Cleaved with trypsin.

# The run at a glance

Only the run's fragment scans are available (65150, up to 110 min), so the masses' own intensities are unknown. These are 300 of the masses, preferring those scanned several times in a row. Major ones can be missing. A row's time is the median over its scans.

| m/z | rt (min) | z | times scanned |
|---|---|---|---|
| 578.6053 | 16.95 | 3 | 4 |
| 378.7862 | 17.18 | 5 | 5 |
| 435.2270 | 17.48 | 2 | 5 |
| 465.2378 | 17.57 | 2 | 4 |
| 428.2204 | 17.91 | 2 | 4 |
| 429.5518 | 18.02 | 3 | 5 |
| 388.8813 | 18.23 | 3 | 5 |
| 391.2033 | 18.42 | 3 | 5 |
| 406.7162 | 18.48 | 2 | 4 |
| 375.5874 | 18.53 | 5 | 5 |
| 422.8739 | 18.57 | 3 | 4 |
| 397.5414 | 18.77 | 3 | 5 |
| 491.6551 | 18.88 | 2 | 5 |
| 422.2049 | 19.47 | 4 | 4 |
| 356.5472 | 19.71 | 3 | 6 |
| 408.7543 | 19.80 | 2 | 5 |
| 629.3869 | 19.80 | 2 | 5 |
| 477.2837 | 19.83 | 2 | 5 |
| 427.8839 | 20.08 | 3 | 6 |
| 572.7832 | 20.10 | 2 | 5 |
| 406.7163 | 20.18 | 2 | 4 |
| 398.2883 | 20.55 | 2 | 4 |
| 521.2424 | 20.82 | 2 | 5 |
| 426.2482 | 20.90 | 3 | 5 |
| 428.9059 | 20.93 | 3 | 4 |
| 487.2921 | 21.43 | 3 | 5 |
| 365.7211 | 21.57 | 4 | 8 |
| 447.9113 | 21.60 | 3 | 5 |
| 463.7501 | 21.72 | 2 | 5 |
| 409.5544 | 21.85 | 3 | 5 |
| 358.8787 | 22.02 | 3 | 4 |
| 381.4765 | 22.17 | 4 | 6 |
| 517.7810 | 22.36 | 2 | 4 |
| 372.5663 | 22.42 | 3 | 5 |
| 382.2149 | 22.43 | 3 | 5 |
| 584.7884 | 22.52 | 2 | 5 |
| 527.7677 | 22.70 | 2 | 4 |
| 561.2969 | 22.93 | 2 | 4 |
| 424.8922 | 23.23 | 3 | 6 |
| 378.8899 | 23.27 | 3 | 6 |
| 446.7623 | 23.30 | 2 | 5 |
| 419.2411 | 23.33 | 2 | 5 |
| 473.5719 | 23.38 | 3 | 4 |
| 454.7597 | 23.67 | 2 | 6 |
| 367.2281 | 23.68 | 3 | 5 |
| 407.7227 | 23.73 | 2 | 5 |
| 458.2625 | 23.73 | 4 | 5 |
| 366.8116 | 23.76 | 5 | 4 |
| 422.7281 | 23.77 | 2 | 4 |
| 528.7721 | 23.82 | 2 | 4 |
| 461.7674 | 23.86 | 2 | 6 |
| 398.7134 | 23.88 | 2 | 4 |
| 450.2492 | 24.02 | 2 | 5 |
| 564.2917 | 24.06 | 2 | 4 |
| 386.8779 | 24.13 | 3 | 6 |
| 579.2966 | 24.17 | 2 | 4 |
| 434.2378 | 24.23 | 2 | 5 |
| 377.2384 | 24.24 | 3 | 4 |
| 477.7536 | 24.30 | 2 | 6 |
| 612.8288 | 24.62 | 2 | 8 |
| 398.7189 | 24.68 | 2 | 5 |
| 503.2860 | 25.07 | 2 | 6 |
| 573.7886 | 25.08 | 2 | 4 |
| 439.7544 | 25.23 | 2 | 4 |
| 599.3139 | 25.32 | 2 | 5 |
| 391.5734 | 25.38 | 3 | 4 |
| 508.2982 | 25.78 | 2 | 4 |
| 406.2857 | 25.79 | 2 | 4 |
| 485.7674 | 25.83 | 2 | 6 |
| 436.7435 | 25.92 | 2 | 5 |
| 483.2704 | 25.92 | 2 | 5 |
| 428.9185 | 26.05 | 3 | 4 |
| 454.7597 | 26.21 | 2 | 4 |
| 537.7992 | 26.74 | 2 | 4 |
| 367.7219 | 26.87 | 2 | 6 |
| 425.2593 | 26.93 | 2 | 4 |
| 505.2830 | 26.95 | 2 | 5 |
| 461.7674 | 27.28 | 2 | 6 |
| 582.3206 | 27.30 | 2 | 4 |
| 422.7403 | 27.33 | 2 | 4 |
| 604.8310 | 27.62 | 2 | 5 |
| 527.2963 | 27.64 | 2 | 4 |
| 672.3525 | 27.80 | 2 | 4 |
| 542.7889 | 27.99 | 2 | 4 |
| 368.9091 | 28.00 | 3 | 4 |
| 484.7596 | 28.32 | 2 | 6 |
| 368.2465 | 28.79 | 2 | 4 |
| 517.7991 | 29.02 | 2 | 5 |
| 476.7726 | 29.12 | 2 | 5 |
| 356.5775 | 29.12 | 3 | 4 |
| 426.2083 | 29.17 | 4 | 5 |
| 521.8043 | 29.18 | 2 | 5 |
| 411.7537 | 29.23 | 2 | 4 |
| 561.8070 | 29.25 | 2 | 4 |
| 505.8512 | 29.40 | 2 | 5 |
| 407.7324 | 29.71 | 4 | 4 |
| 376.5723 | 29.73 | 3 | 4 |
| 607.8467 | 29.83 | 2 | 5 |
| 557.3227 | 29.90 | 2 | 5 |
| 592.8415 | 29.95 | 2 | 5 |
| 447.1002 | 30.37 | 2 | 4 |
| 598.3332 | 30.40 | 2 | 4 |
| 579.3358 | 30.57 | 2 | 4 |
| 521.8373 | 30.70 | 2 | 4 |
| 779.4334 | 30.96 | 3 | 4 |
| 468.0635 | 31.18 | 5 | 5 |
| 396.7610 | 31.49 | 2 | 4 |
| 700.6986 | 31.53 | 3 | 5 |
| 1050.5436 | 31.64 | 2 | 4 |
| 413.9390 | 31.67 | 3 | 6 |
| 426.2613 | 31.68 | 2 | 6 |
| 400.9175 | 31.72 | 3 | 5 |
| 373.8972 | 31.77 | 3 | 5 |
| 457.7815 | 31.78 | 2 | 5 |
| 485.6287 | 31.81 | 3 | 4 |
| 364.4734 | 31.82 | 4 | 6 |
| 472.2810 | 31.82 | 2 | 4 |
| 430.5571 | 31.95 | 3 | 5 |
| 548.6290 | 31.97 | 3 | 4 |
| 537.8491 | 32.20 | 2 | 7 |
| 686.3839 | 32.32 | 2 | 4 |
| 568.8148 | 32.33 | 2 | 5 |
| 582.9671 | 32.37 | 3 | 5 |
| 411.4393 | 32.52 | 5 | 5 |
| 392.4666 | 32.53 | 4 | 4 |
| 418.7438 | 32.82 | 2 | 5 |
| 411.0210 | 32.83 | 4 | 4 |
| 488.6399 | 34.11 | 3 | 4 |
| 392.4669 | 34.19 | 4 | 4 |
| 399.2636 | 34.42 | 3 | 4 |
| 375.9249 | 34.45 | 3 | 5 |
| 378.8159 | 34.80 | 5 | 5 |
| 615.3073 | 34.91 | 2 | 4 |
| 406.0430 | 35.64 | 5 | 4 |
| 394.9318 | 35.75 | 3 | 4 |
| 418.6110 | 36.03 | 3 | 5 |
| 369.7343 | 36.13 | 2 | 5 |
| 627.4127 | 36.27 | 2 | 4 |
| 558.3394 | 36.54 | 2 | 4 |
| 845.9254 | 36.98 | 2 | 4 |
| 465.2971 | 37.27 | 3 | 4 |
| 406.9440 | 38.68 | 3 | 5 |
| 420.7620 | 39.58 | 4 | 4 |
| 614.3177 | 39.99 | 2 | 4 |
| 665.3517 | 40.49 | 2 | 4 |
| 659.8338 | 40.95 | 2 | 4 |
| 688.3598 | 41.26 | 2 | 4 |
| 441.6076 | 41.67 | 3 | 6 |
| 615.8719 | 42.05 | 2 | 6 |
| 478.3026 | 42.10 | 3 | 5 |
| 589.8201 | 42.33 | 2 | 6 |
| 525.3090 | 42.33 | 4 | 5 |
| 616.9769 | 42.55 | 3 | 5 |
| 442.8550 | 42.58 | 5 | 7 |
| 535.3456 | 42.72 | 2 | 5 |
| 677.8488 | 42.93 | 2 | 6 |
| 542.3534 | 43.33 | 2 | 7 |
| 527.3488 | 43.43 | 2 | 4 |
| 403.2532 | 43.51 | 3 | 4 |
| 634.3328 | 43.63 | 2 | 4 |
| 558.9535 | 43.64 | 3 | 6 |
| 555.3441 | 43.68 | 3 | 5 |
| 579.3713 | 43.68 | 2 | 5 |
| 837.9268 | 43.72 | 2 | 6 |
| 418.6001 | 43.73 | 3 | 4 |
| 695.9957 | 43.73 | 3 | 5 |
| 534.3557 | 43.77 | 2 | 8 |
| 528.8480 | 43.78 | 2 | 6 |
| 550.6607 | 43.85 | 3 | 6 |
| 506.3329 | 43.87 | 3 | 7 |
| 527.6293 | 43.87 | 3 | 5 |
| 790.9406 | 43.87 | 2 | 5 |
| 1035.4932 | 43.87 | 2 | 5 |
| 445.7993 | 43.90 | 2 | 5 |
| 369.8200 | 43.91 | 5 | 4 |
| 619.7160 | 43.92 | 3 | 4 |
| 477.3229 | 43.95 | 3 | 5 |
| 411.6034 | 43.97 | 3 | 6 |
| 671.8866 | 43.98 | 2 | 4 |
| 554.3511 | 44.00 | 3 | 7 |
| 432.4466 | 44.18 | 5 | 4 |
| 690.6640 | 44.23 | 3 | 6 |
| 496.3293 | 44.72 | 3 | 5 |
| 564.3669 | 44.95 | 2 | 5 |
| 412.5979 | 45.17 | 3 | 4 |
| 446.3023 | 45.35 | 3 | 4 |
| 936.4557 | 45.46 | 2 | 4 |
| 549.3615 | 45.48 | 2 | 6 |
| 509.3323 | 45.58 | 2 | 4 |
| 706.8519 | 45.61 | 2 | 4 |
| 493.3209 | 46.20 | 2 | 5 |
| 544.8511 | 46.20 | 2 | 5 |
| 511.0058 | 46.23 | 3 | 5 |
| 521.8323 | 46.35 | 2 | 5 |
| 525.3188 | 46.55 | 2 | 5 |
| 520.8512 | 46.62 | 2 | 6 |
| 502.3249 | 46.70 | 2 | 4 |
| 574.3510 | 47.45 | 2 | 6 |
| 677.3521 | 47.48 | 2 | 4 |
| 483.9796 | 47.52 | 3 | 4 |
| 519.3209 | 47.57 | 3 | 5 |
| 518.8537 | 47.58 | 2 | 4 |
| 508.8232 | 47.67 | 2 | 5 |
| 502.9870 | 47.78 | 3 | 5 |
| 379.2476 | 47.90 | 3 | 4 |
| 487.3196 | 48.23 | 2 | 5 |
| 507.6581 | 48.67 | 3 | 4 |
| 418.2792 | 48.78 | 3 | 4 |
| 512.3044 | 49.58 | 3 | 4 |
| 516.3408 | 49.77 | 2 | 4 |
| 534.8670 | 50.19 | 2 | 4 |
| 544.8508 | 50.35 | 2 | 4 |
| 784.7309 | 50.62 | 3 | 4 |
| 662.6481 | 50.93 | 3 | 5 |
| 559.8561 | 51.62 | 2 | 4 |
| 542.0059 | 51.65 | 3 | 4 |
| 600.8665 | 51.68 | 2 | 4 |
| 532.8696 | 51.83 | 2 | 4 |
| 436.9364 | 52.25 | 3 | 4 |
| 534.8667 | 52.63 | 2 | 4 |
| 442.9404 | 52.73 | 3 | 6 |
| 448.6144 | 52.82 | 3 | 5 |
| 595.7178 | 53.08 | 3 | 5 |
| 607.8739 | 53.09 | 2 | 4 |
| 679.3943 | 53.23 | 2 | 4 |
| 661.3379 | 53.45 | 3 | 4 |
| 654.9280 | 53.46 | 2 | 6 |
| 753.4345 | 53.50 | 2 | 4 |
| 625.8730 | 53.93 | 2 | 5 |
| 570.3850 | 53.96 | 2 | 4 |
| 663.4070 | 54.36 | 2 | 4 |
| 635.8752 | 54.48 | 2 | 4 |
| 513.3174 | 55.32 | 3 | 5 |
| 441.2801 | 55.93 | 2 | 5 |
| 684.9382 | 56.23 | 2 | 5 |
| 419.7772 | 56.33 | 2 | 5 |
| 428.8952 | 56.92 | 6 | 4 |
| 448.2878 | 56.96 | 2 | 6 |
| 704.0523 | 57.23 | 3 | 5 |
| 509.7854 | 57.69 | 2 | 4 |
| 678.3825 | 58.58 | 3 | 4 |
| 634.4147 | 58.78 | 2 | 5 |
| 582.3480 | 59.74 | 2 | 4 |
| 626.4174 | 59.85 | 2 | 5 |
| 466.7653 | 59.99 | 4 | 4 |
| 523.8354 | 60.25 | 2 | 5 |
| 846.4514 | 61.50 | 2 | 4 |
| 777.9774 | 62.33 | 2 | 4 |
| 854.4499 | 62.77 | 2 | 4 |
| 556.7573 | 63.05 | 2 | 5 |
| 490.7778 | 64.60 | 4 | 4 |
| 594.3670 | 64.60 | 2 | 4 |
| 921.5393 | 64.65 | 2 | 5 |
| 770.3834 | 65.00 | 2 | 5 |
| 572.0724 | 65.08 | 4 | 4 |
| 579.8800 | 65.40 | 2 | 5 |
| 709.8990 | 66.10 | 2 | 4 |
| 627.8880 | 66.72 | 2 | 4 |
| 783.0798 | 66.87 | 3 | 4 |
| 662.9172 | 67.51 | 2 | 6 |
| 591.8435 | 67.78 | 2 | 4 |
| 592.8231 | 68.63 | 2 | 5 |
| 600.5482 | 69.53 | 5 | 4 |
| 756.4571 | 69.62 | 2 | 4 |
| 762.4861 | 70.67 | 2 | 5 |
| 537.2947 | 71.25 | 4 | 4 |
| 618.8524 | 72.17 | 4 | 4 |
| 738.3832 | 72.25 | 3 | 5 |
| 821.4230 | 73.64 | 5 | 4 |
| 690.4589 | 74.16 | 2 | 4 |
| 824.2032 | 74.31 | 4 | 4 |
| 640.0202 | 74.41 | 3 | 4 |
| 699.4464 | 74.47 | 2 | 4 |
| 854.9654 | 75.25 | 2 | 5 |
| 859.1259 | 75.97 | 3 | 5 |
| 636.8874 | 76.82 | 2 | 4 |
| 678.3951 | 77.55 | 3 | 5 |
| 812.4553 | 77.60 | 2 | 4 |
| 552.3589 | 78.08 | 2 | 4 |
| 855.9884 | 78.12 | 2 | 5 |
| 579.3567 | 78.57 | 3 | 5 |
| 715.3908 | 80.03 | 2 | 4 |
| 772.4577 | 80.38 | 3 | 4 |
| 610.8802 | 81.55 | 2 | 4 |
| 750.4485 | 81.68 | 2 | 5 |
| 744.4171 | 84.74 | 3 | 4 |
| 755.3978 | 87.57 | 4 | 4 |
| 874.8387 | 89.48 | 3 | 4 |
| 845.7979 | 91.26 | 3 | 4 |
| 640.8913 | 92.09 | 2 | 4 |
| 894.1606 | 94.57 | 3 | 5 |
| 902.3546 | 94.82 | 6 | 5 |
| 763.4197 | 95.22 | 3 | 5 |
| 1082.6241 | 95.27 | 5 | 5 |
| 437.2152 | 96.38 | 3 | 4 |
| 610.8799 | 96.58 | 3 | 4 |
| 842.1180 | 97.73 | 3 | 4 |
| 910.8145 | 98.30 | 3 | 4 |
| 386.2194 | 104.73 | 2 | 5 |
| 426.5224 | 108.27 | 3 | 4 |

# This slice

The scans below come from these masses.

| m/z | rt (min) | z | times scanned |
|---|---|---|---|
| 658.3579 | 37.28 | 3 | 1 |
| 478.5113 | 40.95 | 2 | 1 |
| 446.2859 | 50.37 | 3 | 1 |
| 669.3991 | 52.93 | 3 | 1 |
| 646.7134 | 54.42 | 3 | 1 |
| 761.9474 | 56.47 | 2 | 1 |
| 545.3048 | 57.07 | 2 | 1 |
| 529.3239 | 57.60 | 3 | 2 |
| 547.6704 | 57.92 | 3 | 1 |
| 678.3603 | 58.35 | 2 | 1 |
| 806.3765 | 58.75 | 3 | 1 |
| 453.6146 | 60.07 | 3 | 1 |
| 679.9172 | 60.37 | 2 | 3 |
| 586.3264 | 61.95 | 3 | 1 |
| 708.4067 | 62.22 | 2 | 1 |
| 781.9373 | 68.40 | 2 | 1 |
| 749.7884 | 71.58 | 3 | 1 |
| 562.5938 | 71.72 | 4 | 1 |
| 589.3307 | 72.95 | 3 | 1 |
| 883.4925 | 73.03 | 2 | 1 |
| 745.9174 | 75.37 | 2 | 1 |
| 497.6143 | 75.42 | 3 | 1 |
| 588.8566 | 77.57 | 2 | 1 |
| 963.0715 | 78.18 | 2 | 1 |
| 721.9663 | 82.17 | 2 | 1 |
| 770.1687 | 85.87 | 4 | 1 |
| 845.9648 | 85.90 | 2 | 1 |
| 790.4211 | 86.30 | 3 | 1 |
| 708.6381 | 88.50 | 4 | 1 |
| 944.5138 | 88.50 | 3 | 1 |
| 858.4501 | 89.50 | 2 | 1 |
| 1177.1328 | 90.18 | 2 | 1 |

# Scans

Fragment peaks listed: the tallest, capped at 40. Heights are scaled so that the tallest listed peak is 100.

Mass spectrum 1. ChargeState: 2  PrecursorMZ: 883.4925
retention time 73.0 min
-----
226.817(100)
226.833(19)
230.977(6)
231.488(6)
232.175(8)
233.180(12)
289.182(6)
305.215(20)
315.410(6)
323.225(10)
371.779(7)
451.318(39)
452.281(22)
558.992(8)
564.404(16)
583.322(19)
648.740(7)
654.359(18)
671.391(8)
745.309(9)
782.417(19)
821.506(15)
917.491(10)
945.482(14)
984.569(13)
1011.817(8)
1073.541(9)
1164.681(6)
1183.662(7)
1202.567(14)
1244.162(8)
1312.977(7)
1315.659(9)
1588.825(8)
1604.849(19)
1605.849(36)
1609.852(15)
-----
Sequence: [+304.2071]-FMAQYQELK[+304.2071]
Probability correct: 99%
Peak identities:
451.318 y1
564.404 y2
821.506 y4
984.569 y5
1183.662 y7
452.281 b1
583.322 b2
654.359 b3
782.417 b4
945.482 b5
1073.541 b6
1315.659 b8
917.491 a5
305.215 cleaved tag

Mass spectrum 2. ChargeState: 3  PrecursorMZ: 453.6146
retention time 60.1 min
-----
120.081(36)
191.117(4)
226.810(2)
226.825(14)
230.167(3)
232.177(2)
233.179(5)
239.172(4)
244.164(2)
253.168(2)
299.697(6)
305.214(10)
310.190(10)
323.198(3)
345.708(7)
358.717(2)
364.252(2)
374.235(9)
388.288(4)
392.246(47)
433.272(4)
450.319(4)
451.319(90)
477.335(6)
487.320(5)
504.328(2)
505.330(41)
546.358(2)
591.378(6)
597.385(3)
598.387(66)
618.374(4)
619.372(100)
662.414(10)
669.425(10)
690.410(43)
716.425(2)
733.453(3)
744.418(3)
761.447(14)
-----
Sequence: [+304.2071]-SINAAFK[+304.2071]
Probability correct: 99%
Peak identities:
451.319 y1
598.387 y2
299.697 y2^2
669.425 y3
323.198 y6^3
392.246 b1
505.330 b2
619.372 b3
690.410 b4
761.447 b5
487.320 b2-H2O
744.418 b5-NH3
364.252 a1
477.335 a2
591.378 a3
662.414 a4
733.453 a5
120.081 immonium F
305.214 cleaved tag

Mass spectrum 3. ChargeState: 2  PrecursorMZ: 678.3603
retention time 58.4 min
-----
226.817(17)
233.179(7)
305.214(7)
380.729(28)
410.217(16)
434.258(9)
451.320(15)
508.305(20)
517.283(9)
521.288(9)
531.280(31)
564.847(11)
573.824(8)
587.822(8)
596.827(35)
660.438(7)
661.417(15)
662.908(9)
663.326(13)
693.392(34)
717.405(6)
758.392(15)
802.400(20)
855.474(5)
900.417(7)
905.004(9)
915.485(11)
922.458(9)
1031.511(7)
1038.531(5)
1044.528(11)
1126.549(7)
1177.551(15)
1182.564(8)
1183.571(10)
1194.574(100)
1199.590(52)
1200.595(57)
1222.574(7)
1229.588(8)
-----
Sequence: [+304.2071]-ENDRIELY
Probability correct: 75%
Not ruled out: something else 25%
Peak identities:
693.392 y5
922.458 y7
434.258 b1
663.326 b3
410.217 b4^2
531.280 b6^2
587.822 b7^2
802.400 b4-NH3
915.485 b5-NH3
1044.528 b6-NH3
305.214 cleaved tag

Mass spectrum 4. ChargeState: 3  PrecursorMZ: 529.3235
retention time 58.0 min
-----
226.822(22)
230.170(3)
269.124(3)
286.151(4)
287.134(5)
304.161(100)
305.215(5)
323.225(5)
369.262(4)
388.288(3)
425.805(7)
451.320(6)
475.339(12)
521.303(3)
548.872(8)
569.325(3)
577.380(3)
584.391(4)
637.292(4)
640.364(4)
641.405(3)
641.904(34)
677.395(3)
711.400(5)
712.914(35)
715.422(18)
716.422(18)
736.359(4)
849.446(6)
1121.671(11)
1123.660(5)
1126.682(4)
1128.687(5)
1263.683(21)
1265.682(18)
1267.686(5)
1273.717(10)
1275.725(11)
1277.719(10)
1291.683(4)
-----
Sequence: [+304.2071]-K[+304.2071]LVFADER
Probability correct: 99%
Peak identities:
304.161 y2
637.292 y5
736.359 y6
849.446 y7
369.262 b1^2
425.805 b2^2
475.339 b3^2
548.872 b4^2
584.391 b5^2
641.904 b6^2
286.151 y2-H2O
287.134 y2-NH3
305.215 cleaved tag

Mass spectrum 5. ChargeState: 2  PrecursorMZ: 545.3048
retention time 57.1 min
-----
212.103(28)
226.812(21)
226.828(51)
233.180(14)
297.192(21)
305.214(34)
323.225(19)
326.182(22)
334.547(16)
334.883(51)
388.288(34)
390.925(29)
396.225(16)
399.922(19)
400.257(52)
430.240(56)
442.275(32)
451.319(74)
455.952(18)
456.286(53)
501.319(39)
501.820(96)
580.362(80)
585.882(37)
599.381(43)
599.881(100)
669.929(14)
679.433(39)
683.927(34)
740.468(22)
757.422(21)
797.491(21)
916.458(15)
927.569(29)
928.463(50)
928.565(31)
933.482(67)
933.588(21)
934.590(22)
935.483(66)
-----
Sequence: [+304.2071]-TFGFASR
Probability correct: 25%
Not ruled out: something else 75%
Peak identities:
757.422 b4
305.214 cleaved tag

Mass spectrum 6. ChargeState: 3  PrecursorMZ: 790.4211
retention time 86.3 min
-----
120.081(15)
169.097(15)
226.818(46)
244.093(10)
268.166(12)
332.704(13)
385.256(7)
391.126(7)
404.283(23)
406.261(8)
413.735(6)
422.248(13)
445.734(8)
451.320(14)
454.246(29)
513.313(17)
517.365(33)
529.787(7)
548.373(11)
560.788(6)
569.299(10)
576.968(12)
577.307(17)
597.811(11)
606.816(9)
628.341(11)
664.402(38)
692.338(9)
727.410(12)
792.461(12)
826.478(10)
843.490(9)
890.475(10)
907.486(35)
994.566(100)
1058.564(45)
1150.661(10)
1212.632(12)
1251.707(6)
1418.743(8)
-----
Sequence: [+304.2071]-VLM[+15.9949]QDFTGVPAVVDLAAM[+15.9949]R
Probability correct: 99%
Peak identities:
577.307 y5
692.338 y6
890.475 y8
1058.564 y10
529.787 y10^2
404.283 b1
517.365 b2
664.402 b3
792.461 b4
907.486 b5
1212.632 b8
513.313 y5-CH4SO
628.341 y6-CH4SO
727.410 y7-CH4SO
826.478 y8-CH4SO
994.566 y10-CH4SO
1150.661 y12-CH4SO
1251.707 y13-CH4SO
843.490 b5-CH4SO
268.166 internal VPA
391.126 internal M[+15.9949]QD
120.081 immonium F

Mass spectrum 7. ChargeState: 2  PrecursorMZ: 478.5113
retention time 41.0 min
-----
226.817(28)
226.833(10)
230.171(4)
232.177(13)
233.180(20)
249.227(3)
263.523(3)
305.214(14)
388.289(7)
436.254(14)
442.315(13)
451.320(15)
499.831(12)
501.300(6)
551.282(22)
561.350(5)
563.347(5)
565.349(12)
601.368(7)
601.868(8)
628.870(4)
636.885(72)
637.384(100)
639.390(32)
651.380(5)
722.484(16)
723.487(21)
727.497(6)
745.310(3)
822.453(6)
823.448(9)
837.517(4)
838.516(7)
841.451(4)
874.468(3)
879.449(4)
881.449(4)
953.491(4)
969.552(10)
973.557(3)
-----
Sequence: none found

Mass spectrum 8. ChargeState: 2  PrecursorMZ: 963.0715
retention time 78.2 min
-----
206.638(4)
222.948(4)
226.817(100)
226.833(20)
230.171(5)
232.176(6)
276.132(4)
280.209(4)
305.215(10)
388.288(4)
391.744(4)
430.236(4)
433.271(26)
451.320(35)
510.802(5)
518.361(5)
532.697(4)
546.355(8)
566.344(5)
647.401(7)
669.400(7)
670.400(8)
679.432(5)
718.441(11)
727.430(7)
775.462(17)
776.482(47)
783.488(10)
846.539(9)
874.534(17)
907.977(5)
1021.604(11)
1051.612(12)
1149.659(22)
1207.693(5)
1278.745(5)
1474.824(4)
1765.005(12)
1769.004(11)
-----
Sequence: [+304.2071]-QLTAGVFQPLDK[+304.2071]
Probability correct: 99%
Peak identities:
451.320 y1
566.344 y2
679.432 y3
776.482 y4
1051.612 y6
1207.693 y8
1278.745 y9
433.271 b1
546.355 b2
647.401 b3
718.441 b4
775.462 b5
874.534 b6
1021.604 b7
1149.659 b8
1474.824 b11
518.361 a2
846.539 a6
276.132 internal FQ
305.215 cleaved tag

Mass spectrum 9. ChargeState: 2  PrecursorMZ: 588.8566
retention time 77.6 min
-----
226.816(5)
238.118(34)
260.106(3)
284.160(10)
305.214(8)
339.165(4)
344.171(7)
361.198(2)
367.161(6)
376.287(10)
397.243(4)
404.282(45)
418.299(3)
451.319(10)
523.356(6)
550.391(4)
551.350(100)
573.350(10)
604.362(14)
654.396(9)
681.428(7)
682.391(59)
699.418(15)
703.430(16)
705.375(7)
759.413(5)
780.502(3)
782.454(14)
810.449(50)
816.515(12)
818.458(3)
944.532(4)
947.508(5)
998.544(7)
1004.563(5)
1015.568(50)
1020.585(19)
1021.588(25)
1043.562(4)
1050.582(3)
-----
Sequence: [+304.2071]-LGEVLWR
Probability correct: 90%
Peak identities:
361.198 y2
573.350 y4
759.413 y6
418.299 b1
604.362 b3
703.430 b4
816.515 b5
344.171 y2-NH3
305.214 cleaved tag

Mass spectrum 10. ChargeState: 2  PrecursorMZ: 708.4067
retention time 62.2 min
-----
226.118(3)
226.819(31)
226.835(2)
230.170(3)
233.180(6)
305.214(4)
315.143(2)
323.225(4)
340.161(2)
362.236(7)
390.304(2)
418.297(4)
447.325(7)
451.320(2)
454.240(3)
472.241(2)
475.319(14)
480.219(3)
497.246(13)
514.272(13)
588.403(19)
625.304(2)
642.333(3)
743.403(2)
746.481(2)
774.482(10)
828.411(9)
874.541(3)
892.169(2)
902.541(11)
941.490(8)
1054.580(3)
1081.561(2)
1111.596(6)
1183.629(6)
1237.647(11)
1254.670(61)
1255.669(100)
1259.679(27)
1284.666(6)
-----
Sequence: [+304.2071]-GIIWQPQNR
Probability correct: 99%
Peak identities:
514.272 y4
642.333 y5
828.411 y6
941.490 y7
1054.580 y8
362.236 b1
475.319 b2
588.403 b3
774.482 b4
902.541 b5
497.246 y4-NH3
625.304 y5-NH3
447.325 a2
874.541 a5
340.161 internal PQN
305.214 cleaved tag

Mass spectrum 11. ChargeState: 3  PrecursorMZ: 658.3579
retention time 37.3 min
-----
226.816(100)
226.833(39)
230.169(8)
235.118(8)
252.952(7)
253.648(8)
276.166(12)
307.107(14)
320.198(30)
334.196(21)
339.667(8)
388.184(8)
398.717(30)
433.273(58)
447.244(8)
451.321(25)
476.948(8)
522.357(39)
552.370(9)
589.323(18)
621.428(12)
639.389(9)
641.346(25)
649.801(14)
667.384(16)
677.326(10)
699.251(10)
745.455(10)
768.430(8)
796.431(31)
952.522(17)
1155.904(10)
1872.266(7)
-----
Sequence: [+304.2071]-QPHEPQSDEVAK[+304.2071]
Probability correct: 99%
Peak identities:
451.321 y1
522.357 y2
621.428 y3
952.522 y6
589.323 y8^2
433.273 b1
667.384 b3
334.196 b3^2
796.431 b4
398.717 b4^2
447.244 b5^2
639.389 a3
768.430 a4
235.118 internal PH

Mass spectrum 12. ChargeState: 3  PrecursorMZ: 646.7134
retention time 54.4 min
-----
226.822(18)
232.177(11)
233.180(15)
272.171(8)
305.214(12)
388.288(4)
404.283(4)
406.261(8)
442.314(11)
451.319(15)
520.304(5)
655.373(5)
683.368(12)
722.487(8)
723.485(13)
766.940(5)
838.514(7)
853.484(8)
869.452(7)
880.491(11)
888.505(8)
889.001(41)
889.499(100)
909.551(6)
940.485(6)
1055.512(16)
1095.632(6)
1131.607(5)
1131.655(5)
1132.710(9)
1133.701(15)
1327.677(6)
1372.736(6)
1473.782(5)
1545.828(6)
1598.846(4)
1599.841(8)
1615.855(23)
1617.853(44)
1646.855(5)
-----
Sequence: [+304.2071]-TGGYWADK[+304.2071]K[+304.2071]
Probability correct: 99%
Peak identities:
451.319 y1
442.314 y2^2
766.940 y8^2
406.261 b1
520.304 b3
683.368 b4
869.452 b5
940.485 b6
1055.512 b7
655.373 a4
305.214 cleaved tag

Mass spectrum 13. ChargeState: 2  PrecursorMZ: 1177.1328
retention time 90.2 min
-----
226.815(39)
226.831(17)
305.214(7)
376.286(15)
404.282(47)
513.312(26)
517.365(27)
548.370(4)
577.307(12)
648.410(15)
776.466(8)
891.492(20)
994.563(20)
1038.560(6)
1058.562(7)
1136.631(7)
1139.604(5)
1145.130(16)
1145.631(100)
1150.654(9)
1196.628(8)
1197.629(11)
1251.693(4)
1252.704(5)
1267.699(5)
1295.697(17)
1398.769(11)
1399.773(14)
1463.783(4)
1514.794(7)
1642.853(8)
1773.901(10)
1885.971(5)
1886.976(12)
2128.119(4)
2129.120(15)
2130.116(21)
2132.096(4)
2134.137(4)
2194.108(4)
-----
Against scan 6, this peptide measures about 15.99 Da lighter. Shared peaks include that scan's b1, b2, y5 and y10. Shifted by that mass: scan 6's b3 to 648.410, b4 to 776.466, b5 to 891.492, b8 to 1196.628.
Sequence: [+304.2071]-VLMQDFTGVPAVVDLAAM[+15.9949]R
Probability correct: 99%
Peak identities:
577.307 y5
1058.562 y10
404.282 b1
517.365 b2
648.410 b3
776.466 b4
891.492 b5
1038.560 b6
1139.604 b7
1196.628 b8
1295.697 b9
1463.783 b11
513.312 y5-CH4SO
994.563 y10-CH4SO
1150.654 y12-CH4SO
1197.629 y12-NH3
1398.769 y14-CH4SO
1885.971 y18-CH4SO
376.286 a1
1267.699 a9
1145.130 precursor-CH4SO^2
305.214 cleaved tag
1399.773 y14-CH4SO+i

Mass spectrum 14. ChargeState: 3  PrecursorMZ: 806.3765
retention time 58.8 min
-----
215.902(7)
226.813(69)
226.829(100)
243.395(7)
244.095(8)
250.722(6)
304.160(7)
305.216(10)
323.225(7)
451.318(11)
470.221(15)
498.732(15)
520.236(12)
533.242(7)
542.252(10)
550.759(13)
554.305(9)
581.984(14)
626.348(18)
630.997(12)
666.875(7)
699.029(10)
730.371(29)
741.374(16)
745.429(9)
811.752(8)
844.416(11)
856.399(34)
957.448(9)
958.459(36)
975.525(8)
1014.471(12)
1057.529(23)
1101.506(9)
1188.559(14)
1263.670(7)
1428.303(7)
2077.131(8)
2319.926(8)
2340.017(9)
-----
Sequence: [+304.2071]-GYTDDTGSQMVNNPLSEQ[+0.9840]R
Probability correct: 99%
Peak identities:
304.160 y2
520.236 y4
730.371 y6
844.416 y7
958.459 y8
1057.529 y9
1188.559 y10
626.348 b3
741.374 b4
856.399 b5
957.448 b6
1014.471 b7
1101.506 b8
305.216 cleaved tag

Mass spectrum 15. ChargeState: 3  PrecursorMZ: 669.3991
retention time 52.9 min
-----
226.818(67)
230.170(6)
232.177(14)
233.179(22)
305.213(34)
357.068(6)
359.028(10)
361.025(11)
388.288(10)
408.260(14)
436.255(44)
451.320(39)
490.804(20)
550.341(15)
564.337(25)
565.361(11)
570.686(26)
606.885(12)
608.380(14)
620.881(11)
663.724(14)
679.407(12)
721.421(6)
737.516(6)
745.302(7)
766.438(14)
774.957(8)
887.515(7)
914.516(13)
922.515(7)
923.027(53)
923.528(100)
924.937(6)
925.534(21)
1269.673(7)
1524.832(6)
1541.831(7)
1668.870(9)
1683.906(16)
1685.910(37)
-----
Sequence: [+304.2071]-K[+304.2071]GGEFLSNNK[+304.2071]
Probability correct: 99%
Peak identities:
451.320 y1
565.361 y2
679.407 y3
766.438 y4
1269.673 y9
737.516 b1
490.804 b4^2
564.337 b5^2
620.881 b6^2
721.421 b8^2
663.724 precursor-NH3^3
305.213 cleaved tag

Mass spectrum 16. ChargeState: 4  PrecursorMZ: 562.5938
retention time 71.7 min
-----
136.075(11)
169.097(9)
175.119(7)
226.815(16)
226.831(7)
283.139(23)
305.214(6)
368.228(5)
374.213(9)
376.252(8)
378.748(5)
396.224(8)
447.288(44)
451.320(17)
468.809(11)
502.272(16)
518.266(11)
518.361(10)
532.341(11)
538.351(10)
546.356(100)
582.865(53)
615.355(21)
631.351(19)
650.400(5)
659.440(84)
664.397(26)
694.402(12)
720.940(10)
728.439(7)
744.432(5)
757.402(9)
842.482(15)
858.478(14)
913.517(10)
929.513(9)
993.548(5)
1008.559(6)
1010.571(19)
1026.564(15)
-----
Sequence: [+304.2071]-K[+304.2071]AQLDYLINEK[+304.2071]
Probability correct: 99%
Peak identities:
451.320 y1
694.402 y3
468.809 b3^2
582.865 b5^2
664.397 b6^2
720.940 b7^2
136.075 immonium Y
305.214 cleaved tag

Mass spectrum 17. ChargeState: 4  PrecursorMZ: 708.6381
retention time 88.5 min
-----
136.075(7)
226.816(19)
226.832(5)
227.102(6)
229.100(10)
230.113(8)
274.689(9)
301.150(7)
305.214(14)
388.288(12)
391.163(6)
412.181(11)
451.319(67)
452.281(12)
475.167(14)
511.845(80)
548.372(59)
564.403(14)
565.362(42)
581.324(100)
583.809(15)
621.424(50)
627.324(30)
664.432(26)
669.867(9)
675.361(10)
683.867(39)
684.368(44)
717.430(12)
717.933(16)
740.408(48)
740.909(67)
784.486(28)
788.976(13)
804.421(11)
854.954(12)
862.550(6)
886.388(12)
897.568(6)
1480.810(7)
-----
Sequence: [+304.2071]-RFSVEGADSILPMMDTLVNK[+304.2071]
Probability correct: 90%
Peak identities:
451.319 y1
565.362 y2
664.432 y3
583.809 b8^2
627.324 b9^2
683.867 b10^2
740.408 b11^2
475.167 internal PMMD
305.214 cleaved tag
684.368 b10^2+i
740.909 b11^2+i

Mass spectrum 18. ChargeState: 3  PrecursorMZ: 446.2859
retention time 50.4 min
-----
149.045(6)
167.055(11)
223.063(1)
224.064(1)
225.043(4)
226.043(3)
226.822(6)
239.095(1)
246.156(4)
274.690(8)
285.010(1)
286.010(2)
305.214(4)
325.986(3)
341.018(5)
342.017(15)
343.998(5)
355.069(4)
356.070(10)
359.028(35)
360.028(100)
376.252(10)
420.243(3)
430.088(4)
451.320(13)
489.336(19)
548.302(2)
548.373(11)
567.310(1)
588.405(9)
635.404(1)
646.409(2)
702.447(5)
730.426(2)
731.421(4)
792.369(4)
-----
Sequence: [+304.2071]-ALVNSPK[+304.2071]
Probability correct: 99%
Peak identities:
451.320 y1
548.373 y2
274.690 y2^2
635.404 y3
376.252 b1
489.336 b2
588.405 b3
702.447 b4
305.214 cleaved tag

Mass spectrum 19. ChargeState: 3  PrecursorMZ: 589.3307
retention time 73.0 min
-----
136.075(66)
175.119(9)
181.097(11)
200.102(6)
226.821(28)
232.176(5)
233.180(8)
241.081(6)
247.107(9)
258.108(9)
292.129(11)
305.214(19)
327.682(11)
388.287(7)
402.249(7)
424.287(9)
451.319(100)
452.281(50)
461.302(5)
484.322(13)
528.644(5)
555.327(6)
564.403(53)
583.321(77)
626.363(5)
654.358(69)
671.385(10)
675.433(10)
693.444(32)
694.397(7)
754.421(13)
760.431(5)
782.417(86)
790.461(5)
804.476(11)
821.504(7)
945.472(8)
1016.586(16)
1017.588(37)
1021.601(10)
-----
The same neutral mass as scan 1, at another charge and at about the same time. The peaks in common include that scan's b1, b2, b3, b4, b5, y1, y2 and y4.
Sequence: [+304.2071]-FMAQYQELK[+304.2071]
Probability correct: 99%
Peak identities:
451.319 y1
564.403 y2
693.444 y3
821.504 y4
452.281 b1
583.321 b2
654.358 b3
782.417 b4
945.472 b5
675.433 y3-H2O
804.476 y4-NH3
402.249 y4-H2O^2
424.287 a1
555.327 a2
626.363 a3
754.421 a4
200.102 internal AQ
258.108 internal QE
292.129 internal QY
136.075 immonium Y
305.214 cleaved tag

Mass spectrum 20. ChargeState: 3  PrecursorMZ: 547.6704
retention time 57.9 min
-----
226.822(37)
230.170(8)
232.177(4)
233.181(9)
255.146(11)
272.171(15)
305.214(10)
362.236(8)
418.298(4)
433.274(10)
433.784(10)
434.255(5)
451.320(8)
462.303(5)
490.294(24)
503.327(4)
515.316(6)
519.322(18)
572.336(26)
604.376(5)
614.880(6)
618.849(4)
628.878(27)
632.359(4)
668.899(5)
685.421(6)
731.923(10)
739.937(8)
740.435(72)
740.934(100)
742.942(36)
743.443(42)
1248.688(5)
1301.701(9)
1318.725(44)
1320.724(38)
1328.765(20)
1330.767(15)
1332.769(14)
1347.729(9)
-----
Sequence: [+304.2071]-EK[+304.2071]YNLIPR
Probability correct: 99%
Peak identities:
272.171 y2
604.376 y7^2
434.255 b1
433.784 b2^2
515.316 b3^2
572.336 b4^2
628.878 b5^2
685.421 b6^2
255.146 y2-NH3
305.214 cleaved tag

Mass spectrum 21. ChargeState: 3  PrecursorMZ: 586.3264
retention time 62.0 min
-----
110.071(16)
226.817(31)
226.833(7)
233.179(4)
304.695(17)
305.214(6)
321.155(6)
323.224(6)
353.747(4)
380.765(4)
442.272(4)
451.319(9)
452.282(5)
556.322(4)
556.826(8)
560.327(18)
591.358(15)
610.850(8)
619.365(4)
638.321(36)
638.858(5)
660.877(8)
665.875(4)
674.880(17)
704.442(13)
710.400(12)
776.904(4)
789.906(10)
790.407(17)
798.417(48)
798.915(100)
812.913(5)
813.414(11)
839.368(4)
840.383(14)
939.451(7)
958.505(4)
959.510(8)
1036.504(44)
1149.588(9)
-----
Sequence: [+304.2071]-FRIPVSDTQAYR
Probability correct: 99%
Peak identities:
638.321 y5
840.383 y7
939.451 y8
1036.504 y9
1149.588 y10
452.282 b1
304.695 b2^2
560.327 b7^2
610.850 b8^2
674.880 b9^2
710.400 b10^2
321.155 y2-NH3
591.358 b2-NH3
704.442 b3-NH3
665.875 b9-H2O^2
305.214 cleaved tag

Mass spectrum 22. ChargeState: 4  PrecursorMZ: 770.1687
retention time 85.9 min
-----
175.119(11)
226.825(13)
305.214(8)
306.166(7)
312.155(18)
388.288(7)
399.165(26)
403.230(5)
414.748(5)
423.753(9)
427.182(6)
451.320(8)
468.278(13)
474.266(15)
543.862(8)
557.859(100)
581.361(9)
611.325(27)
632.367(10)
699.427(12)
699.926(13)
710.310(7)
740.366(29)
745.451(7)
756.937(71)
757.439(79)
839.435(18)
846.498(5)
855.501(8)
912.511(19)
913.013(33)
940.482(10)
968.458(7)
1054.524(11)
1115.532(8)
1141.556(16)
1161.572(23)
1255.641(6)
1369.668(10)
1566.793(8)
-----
Sequence: [+304.2071]-YLTK[+304.2071]PWDPVDLSNTVEHAIDR
Probability correct: 99%
Peak identities:
175.119 y1
403.230 y3
474.266 y4
611.325 y5
306.166 y5^2
740.366 y6
839.435 y7
940.482 y8
1054.524 y9
1141.556 y10
1369.668 y12
468.278 b1
581.361 b2
557.859 b4^2
699.427 b6^2
756.937 b7^2
912.511 b10^2
312.155 internal DPV
399.165 internal PWD
427.182 internal DPVD
710.310 internal PWDPVD
305.214 cleaved tag
699.926 b6^2+i
757.439 b7^2+i
913.013 b10^2+i

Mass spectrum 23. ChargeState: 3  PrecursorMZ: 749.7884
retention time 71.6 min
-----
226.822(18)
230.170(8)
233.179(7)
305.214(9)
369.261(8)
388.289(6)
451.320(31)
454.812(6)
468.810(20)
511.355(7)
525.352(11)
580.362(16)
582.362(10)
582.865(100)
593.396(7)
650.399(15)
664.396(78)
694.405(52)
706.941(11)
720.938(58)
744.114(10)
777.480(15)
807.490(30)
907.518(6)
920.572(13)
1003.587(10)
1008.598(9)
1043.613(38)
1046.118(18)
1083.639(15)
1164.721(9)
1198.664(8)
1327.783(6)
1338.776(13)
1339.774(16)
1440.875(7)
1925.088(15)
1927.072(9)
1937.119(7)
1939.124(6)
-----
Same neutral mass as scan 16, at another charge and at about the same time. Recurring here: that scan's b3^2, b5^2, b6^2, b7^2, y1 and y3.
Sequence: [+304.2071]-K[+304.2071]AQLDYLINEK[+304.2071]
Probability correct: 99%
Peak identities:
451.320 y1
580.362 y2
694.405 y3
807.490 y4
920.572 y5
1083.639 y6
1198.664 y7
369.261 b1^2
468.810 b3^2
525.352 b4^2
1164.721 b5
582.865 b5^2
1327.783 b6
664.396 b6^2
1440.875 b7
720.938 b7^2
777.480 b8^2
744.114 precursor-NH3^3
305.214 cleaved tag

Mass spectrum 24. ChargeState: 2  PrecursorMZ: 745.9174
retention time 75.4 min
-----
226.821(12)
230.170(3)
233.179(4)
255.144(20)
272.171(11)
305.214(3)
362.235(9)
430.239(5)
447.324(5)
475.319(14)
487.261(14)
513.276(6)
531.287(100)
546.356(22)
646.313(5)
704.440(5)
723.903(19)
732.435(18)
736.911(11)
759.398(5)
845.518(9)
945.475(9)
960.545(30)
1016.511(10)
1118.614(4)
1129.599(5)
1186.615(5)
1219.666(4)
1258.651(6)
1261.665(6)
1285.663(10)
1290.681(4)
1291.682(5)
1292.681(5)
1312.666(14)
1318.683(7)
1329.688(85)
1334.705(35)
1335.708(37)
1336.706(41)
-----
Sequence: [+304.2071]-GLAWLDTGTPR
Probability correct: 99%
Peak identities:
272.171 y2
430.239 y4
531.287 y5
646.313 y6
759.398 y7
945.475 y8
1016.511 y9
1129.599 y10
362.235 b1
475.319 b2
546.356 b3
732.435 b4
845.518 b5
960.545 b6
1118.614 b8
1219.666 b9
255.144 y2-NH3
513.276 y5-H2O
447.324 a2
704.440 a4
736.911 precursor-H2O^2
305.214 cleaved tag

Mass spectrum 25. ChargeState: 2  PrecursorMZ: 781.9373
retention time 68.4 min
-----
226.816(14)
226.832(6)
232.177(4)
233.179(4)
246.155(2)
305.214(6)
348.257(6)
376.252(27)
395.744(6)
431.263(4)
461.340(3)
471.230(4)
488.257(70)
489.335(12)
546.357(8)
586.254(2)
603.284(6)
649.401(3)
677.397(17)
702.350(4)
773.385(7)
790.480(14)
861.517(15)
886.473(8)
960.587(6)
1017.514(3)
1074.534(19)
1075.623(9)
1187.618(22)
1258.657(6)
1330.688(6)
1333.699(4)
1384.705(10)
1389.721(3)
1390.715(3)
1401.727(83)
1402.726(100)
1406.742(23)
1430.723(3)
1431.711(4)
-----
Sequence: [+304.2071]-ALGMLAVDNQAR
Probability correct: 99%
Peak identities:
246.155 y2
488.257 y4
603.284 y5
702.350 y6
773.385 y7
886.473 y8
1017.514 y9
1074.534 y10
1187.618 y11
376.252 b1
489.335 b2
546.357 b3
677.397 b4
790.480 b5
861.517 b6
960.587 b7
471.230 y4-NH3
586.254 y5-NH3
348.257 a1
461.340 a2
649.401 a4
305.214 cleaved tag

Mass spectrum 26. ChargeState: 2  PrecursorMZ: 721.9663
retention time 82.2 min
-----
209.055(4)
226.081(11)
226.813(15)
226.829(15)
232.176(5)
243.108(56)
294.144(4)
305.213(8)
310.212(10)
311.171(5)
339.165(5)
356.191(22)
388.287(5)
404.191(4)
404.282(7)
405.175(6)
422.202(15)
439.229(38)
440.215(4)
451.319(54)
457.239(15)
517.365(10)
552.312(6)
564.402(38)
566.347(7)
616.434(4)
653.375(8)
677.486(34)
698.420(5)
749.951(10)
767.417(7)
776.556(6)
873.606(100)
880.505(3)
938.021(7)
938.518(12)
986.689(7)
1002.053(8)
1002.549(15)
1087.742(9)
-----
Sequence: NQITLPVILK[+304.2071]
Probability correct: 99%
Peak identities:
451.319 y1
564.402 y2
677.486 y3
776.556 y4
873.606 y5
986.689 y6
1087.742 y7
243.108 b2
356.191 b3
457.239 b4
226.081 b2-NH3
339.165 b3-NH3
439.229 b4-H2O
440.215 b4-NH3
552.312 b5-H2O
310.212 internal LPV
305.213 cleaved tag

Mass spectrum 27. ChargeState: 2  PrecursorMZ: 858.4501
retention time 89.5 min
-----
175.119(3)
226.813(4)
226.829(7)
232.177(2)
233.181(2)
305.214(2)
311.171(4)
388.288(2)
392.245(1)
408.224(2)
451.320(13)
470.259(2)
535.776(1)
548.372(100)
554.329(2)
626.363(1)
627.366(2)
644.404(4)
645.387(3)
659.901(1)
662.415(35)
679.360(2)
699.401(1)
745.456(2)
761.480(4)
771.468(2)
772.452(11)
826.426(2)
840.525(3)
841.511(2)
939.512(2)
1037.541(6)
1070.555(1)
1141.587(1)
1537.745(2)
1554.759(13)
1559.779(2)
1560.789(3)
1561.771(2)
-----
Sequence: [+304.2071]-SATDFLMALATDR
Probability correct: 90%
Peak identities:
175.119 y1
1037.541 y9
392.245 b1
679.360 b4
826.426 b5
939.512 b6
1070.555 b7
1141.587 b8
305.214 cleaved tag

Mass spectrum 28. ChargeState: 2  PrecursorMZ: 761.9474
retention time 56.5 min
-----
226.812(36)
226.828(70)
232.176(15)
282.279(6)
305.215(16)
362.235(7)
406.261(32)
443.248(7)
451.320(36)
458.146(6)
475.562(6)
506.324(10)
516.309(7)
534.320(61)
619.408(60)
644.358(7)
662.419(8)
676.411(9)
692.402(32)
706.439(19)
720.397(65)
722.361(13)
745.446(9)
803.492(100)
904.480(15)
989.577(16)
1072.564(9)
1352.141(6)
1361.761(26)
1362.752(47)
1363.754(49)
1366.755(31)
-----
Sequence: [+304.2071]-TQWPSPAK[+304.2071]
Probability correct: 99%
Peak identities:
451.320 y1
619.408 y3
706.439 y4
803.492 y5
989.577 y6
406.261 b1
534.320 b2
720.397 b3
904.480 b5
1072.564 b7
516.309 b2-H2O
506.324 a2
692.402 a3
305.215 cleaved tag

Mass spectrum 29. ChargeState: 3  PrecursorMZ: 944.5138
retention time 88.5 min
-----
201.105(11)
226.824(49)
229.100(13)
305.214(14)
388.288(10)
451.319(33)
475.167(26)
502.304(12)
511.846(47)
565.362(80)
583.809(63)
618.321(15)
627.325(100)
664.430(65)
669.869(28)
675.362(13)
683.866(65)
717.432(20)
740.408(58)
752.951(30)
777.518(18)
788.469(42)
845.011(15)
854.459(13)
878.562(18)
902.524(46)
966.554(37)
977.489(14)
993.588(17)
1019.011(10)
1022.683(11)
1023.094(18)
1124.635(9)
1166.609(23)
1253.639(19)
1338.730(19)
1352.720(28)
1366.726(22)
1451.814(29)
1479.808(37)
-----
Same neutral mass as scan 17, in a different charge state and at about the same time. Recurring here: scan 17's b8^2, b9^2, b10^2, b11^2, y1, y2 and y3.
Sequence: [+304.2071]-RFSVEGADSILPMMDTLVNK[+304.2071]
Probability correct: 99%
Peak identities:
451.319 y1
565.362 y2
664.430 y3
777.518 y4
878.562 y5
993.588 y6
1124.635 y7
1352.720 y9
1166.609 b8
583.809 b8^2
1253.639 b9
627.325 b9^2
1366.726 b10
683.866 b10^2
1479.808 b11
740.408 b11^2
854.459 b13^2
977.489 b15^2
618.321 b9-H2O^2
1019.011 b16-H2O^2
1338.730 a10
1451.814 a11
201.105 internal PM-CO
229.100 internal PM
475.167 internal PMMD
305.214 cleaved tag

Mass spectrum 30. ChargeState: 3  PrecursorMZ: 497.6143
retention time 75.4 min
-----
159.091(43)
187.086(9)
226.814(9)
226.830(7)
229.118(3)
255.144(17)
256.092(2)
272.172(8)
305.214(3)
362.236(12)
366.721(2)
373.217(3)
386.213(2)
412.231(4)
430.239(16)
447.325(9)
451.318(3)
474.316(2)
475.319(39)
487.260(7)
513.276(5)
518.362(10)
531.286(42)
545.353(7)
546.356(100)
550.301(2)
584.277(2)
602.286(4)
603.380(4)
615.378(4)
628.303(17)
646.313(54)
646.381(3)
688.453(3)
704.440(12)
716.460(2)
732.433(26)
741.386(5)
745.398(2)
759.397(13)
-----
The same neutral mass as scan 24, at another charge and at about the same time. The peaks in common include that scan's b2, b3, b4, y2, y4, y5, y6 and y7.
Sequence: [+304.2071]-GLAWLDTGTPR
Probability correct: 99%
Peak identities:
272.172 y2
373.217 y3
430.239 y4
531.286 y5
646.313 y6
759.397 y7
362.236 b1
475.319 b2
546.356 b3
732.433 b4
255.144 y2-NH3
412.231 y4-H2O
513.276 y5-H2O
628.303 y6-H2O
741.386 y7-H2O
447.325 a2
518.362 a3
704.440 a4
229.118 internal LD
159.091 immonium W
305.214 cleaved tag

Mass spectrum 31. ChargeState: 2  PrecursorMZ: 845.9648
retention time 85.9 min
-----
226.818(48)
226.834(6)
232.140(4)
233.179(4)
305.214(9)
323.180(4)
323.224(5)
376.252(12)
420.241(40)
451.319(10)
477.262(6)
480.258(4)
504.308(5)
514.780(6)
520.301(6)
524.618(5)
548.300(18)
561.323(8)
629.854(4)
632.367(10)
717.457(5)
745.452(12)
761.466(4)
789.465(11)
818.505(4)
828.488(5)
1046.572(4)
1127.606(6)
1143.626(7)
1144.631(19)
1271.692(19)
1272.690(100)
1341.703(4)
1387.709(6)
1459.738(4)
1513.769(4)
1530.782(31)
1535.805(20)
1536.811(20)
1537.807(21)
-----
Sequence: [+304.2071]-N[+0.9840]GAPPWVFTLAGR
Probability correct: 75%
Not ruled out: something else 25%
Peak identities:
232.140 y2
1046.572 y9
1143.626 y10
1271.692 y12
420.241 b1
477.262 b2
548.300 b3
514.780 y9-H2O^2
520.301 a3
480.258 internal PPWV
305.214 cleaved tag

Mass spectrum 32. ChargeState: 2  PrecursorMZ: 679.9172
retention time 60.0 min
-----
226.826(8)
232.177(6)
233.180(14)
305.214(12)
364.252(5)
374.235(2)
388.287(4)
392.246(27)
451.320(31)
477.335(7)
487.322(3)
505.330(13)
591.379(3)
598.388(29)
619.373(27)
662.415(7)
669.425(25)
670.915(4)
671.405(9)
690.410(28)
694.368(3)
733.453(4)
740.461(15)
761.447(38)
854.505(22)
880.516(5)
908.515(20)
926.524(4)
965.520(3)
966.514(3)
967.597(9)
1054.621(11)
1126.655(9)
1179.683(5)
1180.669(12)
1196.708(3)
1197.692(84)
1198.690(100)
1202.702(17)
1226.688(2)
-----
The same neutral mass as scan 2, in a different charge state and at about the same time. Shared peaks include that scan's b1, b2, b3, b4, b5, y1, y2 and y3.
Sequence: [+304.2071]-SINAAFK[+304.2071]
Probability correct: 99%
Peak identities:
451.320 y1
598.388 y2
669.425 y3
740.461 y4
854.505 y5
967.597 y6
392.246 b1
505.330 b2
619.373 b3
690.410 b4
761.447 b5
908.515 b6
487.322 b2-H2O
364.252 a1
477.335 a2
591.379 a3
662.415 a4
733.453 a5
880.516 a6
670.915 precursor-H2O^2
671.405 precursor-NH3^2
305.214 cleaved tag

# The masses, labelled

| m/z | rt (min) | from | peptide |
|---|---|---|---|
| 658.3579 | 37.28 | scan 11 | [+304.2071]-QPHEPQSDEVAK[+304.2071] |
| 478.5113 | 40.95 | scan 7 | unknown |
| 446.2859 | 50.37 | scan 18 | [+304.2071]-ALVNSPK[+304.2071] |
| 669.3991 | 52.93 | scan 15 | [+304.2071]-K[+304.2071]GGEFLSNNK[+304.2071] |
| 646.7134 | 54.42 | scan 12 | [+304.2071]-TGGYWADK[+304.2071]K[+304.2071] |
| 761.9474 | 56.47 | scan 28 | [+304.2071]-TQWPSPAK[+304.2071] |
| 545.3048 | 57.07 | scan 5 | [+304.2071]-TFGFASR (only a guess) |
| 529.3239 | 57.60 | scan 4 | [+304.2071]-K[+304.2071]LVFADER |
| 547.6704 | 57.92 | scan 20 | [+304.2071]-EK[+304.2071]YNLIPR |
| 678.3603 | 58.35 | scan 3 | [+304.2071]-ENDRIELY (uncertain) |
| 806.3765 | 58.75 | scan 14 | [+304.2071]-GYTDDTGSQMVNNPLSEQ[+0.9840]R |
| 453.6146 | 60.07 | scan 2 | [+304.2071]-SINAAFK[+304.2071] |
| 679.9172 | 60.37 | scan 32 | [+304.2071]-SINAAFK[+304.2071] |
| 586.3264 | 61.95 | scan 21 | [+304.2071]-FRIPVSDTQAYR |
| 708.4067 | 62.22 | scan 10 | [+304.2071]-GIIWQPQNR |
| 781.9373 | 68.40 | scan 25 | [+304.2071]-ALGMLAVDNQAR |
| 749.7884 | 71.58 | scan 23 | [+304.2071]-K[+304.2071]AQLDYLINEK[+304.2071] |
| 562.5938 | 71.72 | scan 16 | [+304.2071]-K[+304.2071]AQLDYLINEK[+304.2071] |
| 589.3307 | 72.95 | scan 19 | [+304.2071]-FMAQYQELK[+304.2071] |
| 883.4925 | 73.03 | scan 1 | [+304.2071]-FMAQYQELK[+304.2071] |
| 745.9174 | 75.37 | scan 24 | [+304.2071]-GLAWLDTGTPR |
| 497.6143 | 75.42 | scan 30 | [+304.2071]-GLAWLDTGTPR |
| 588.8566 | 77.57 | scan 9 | [+304.2071]-LGEVLWR |
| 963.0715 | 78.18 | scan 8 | [+304.2071]-QLTAGVFQPLDK[+304.2071] |
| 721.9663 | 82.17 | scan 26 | NQITLPVILK[+304.2071] |
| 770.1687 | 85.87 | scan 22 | [+304.2071]-YLTK[+304.2071]PWDPVDLSNTVEHAIDR |
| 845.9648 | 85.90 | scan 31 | [+304.2071]-N[+0.9840]GAPPWVFTLAGR (uncertain) |
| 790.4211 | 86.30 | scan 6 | [+304.2071]-VLM[+15.9949]QDFTGVPAVVDLAAM[+15.9949]R |
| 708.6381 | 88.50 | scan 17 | [+304.2071]-RFSVEGADSILPMMDTLVNK[+304.2071] |
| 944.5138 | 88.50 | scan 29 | [+304.2071]-RFSVEGADSILPMMDTLVNK[+304.2071] |
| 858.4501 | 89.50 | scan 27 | [+304.2071]-SATDFLMALATDR |
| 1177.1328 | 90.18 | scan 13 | [+304.2071]-VLMQDFTGVPAVVDLAAM[+15.9949]R |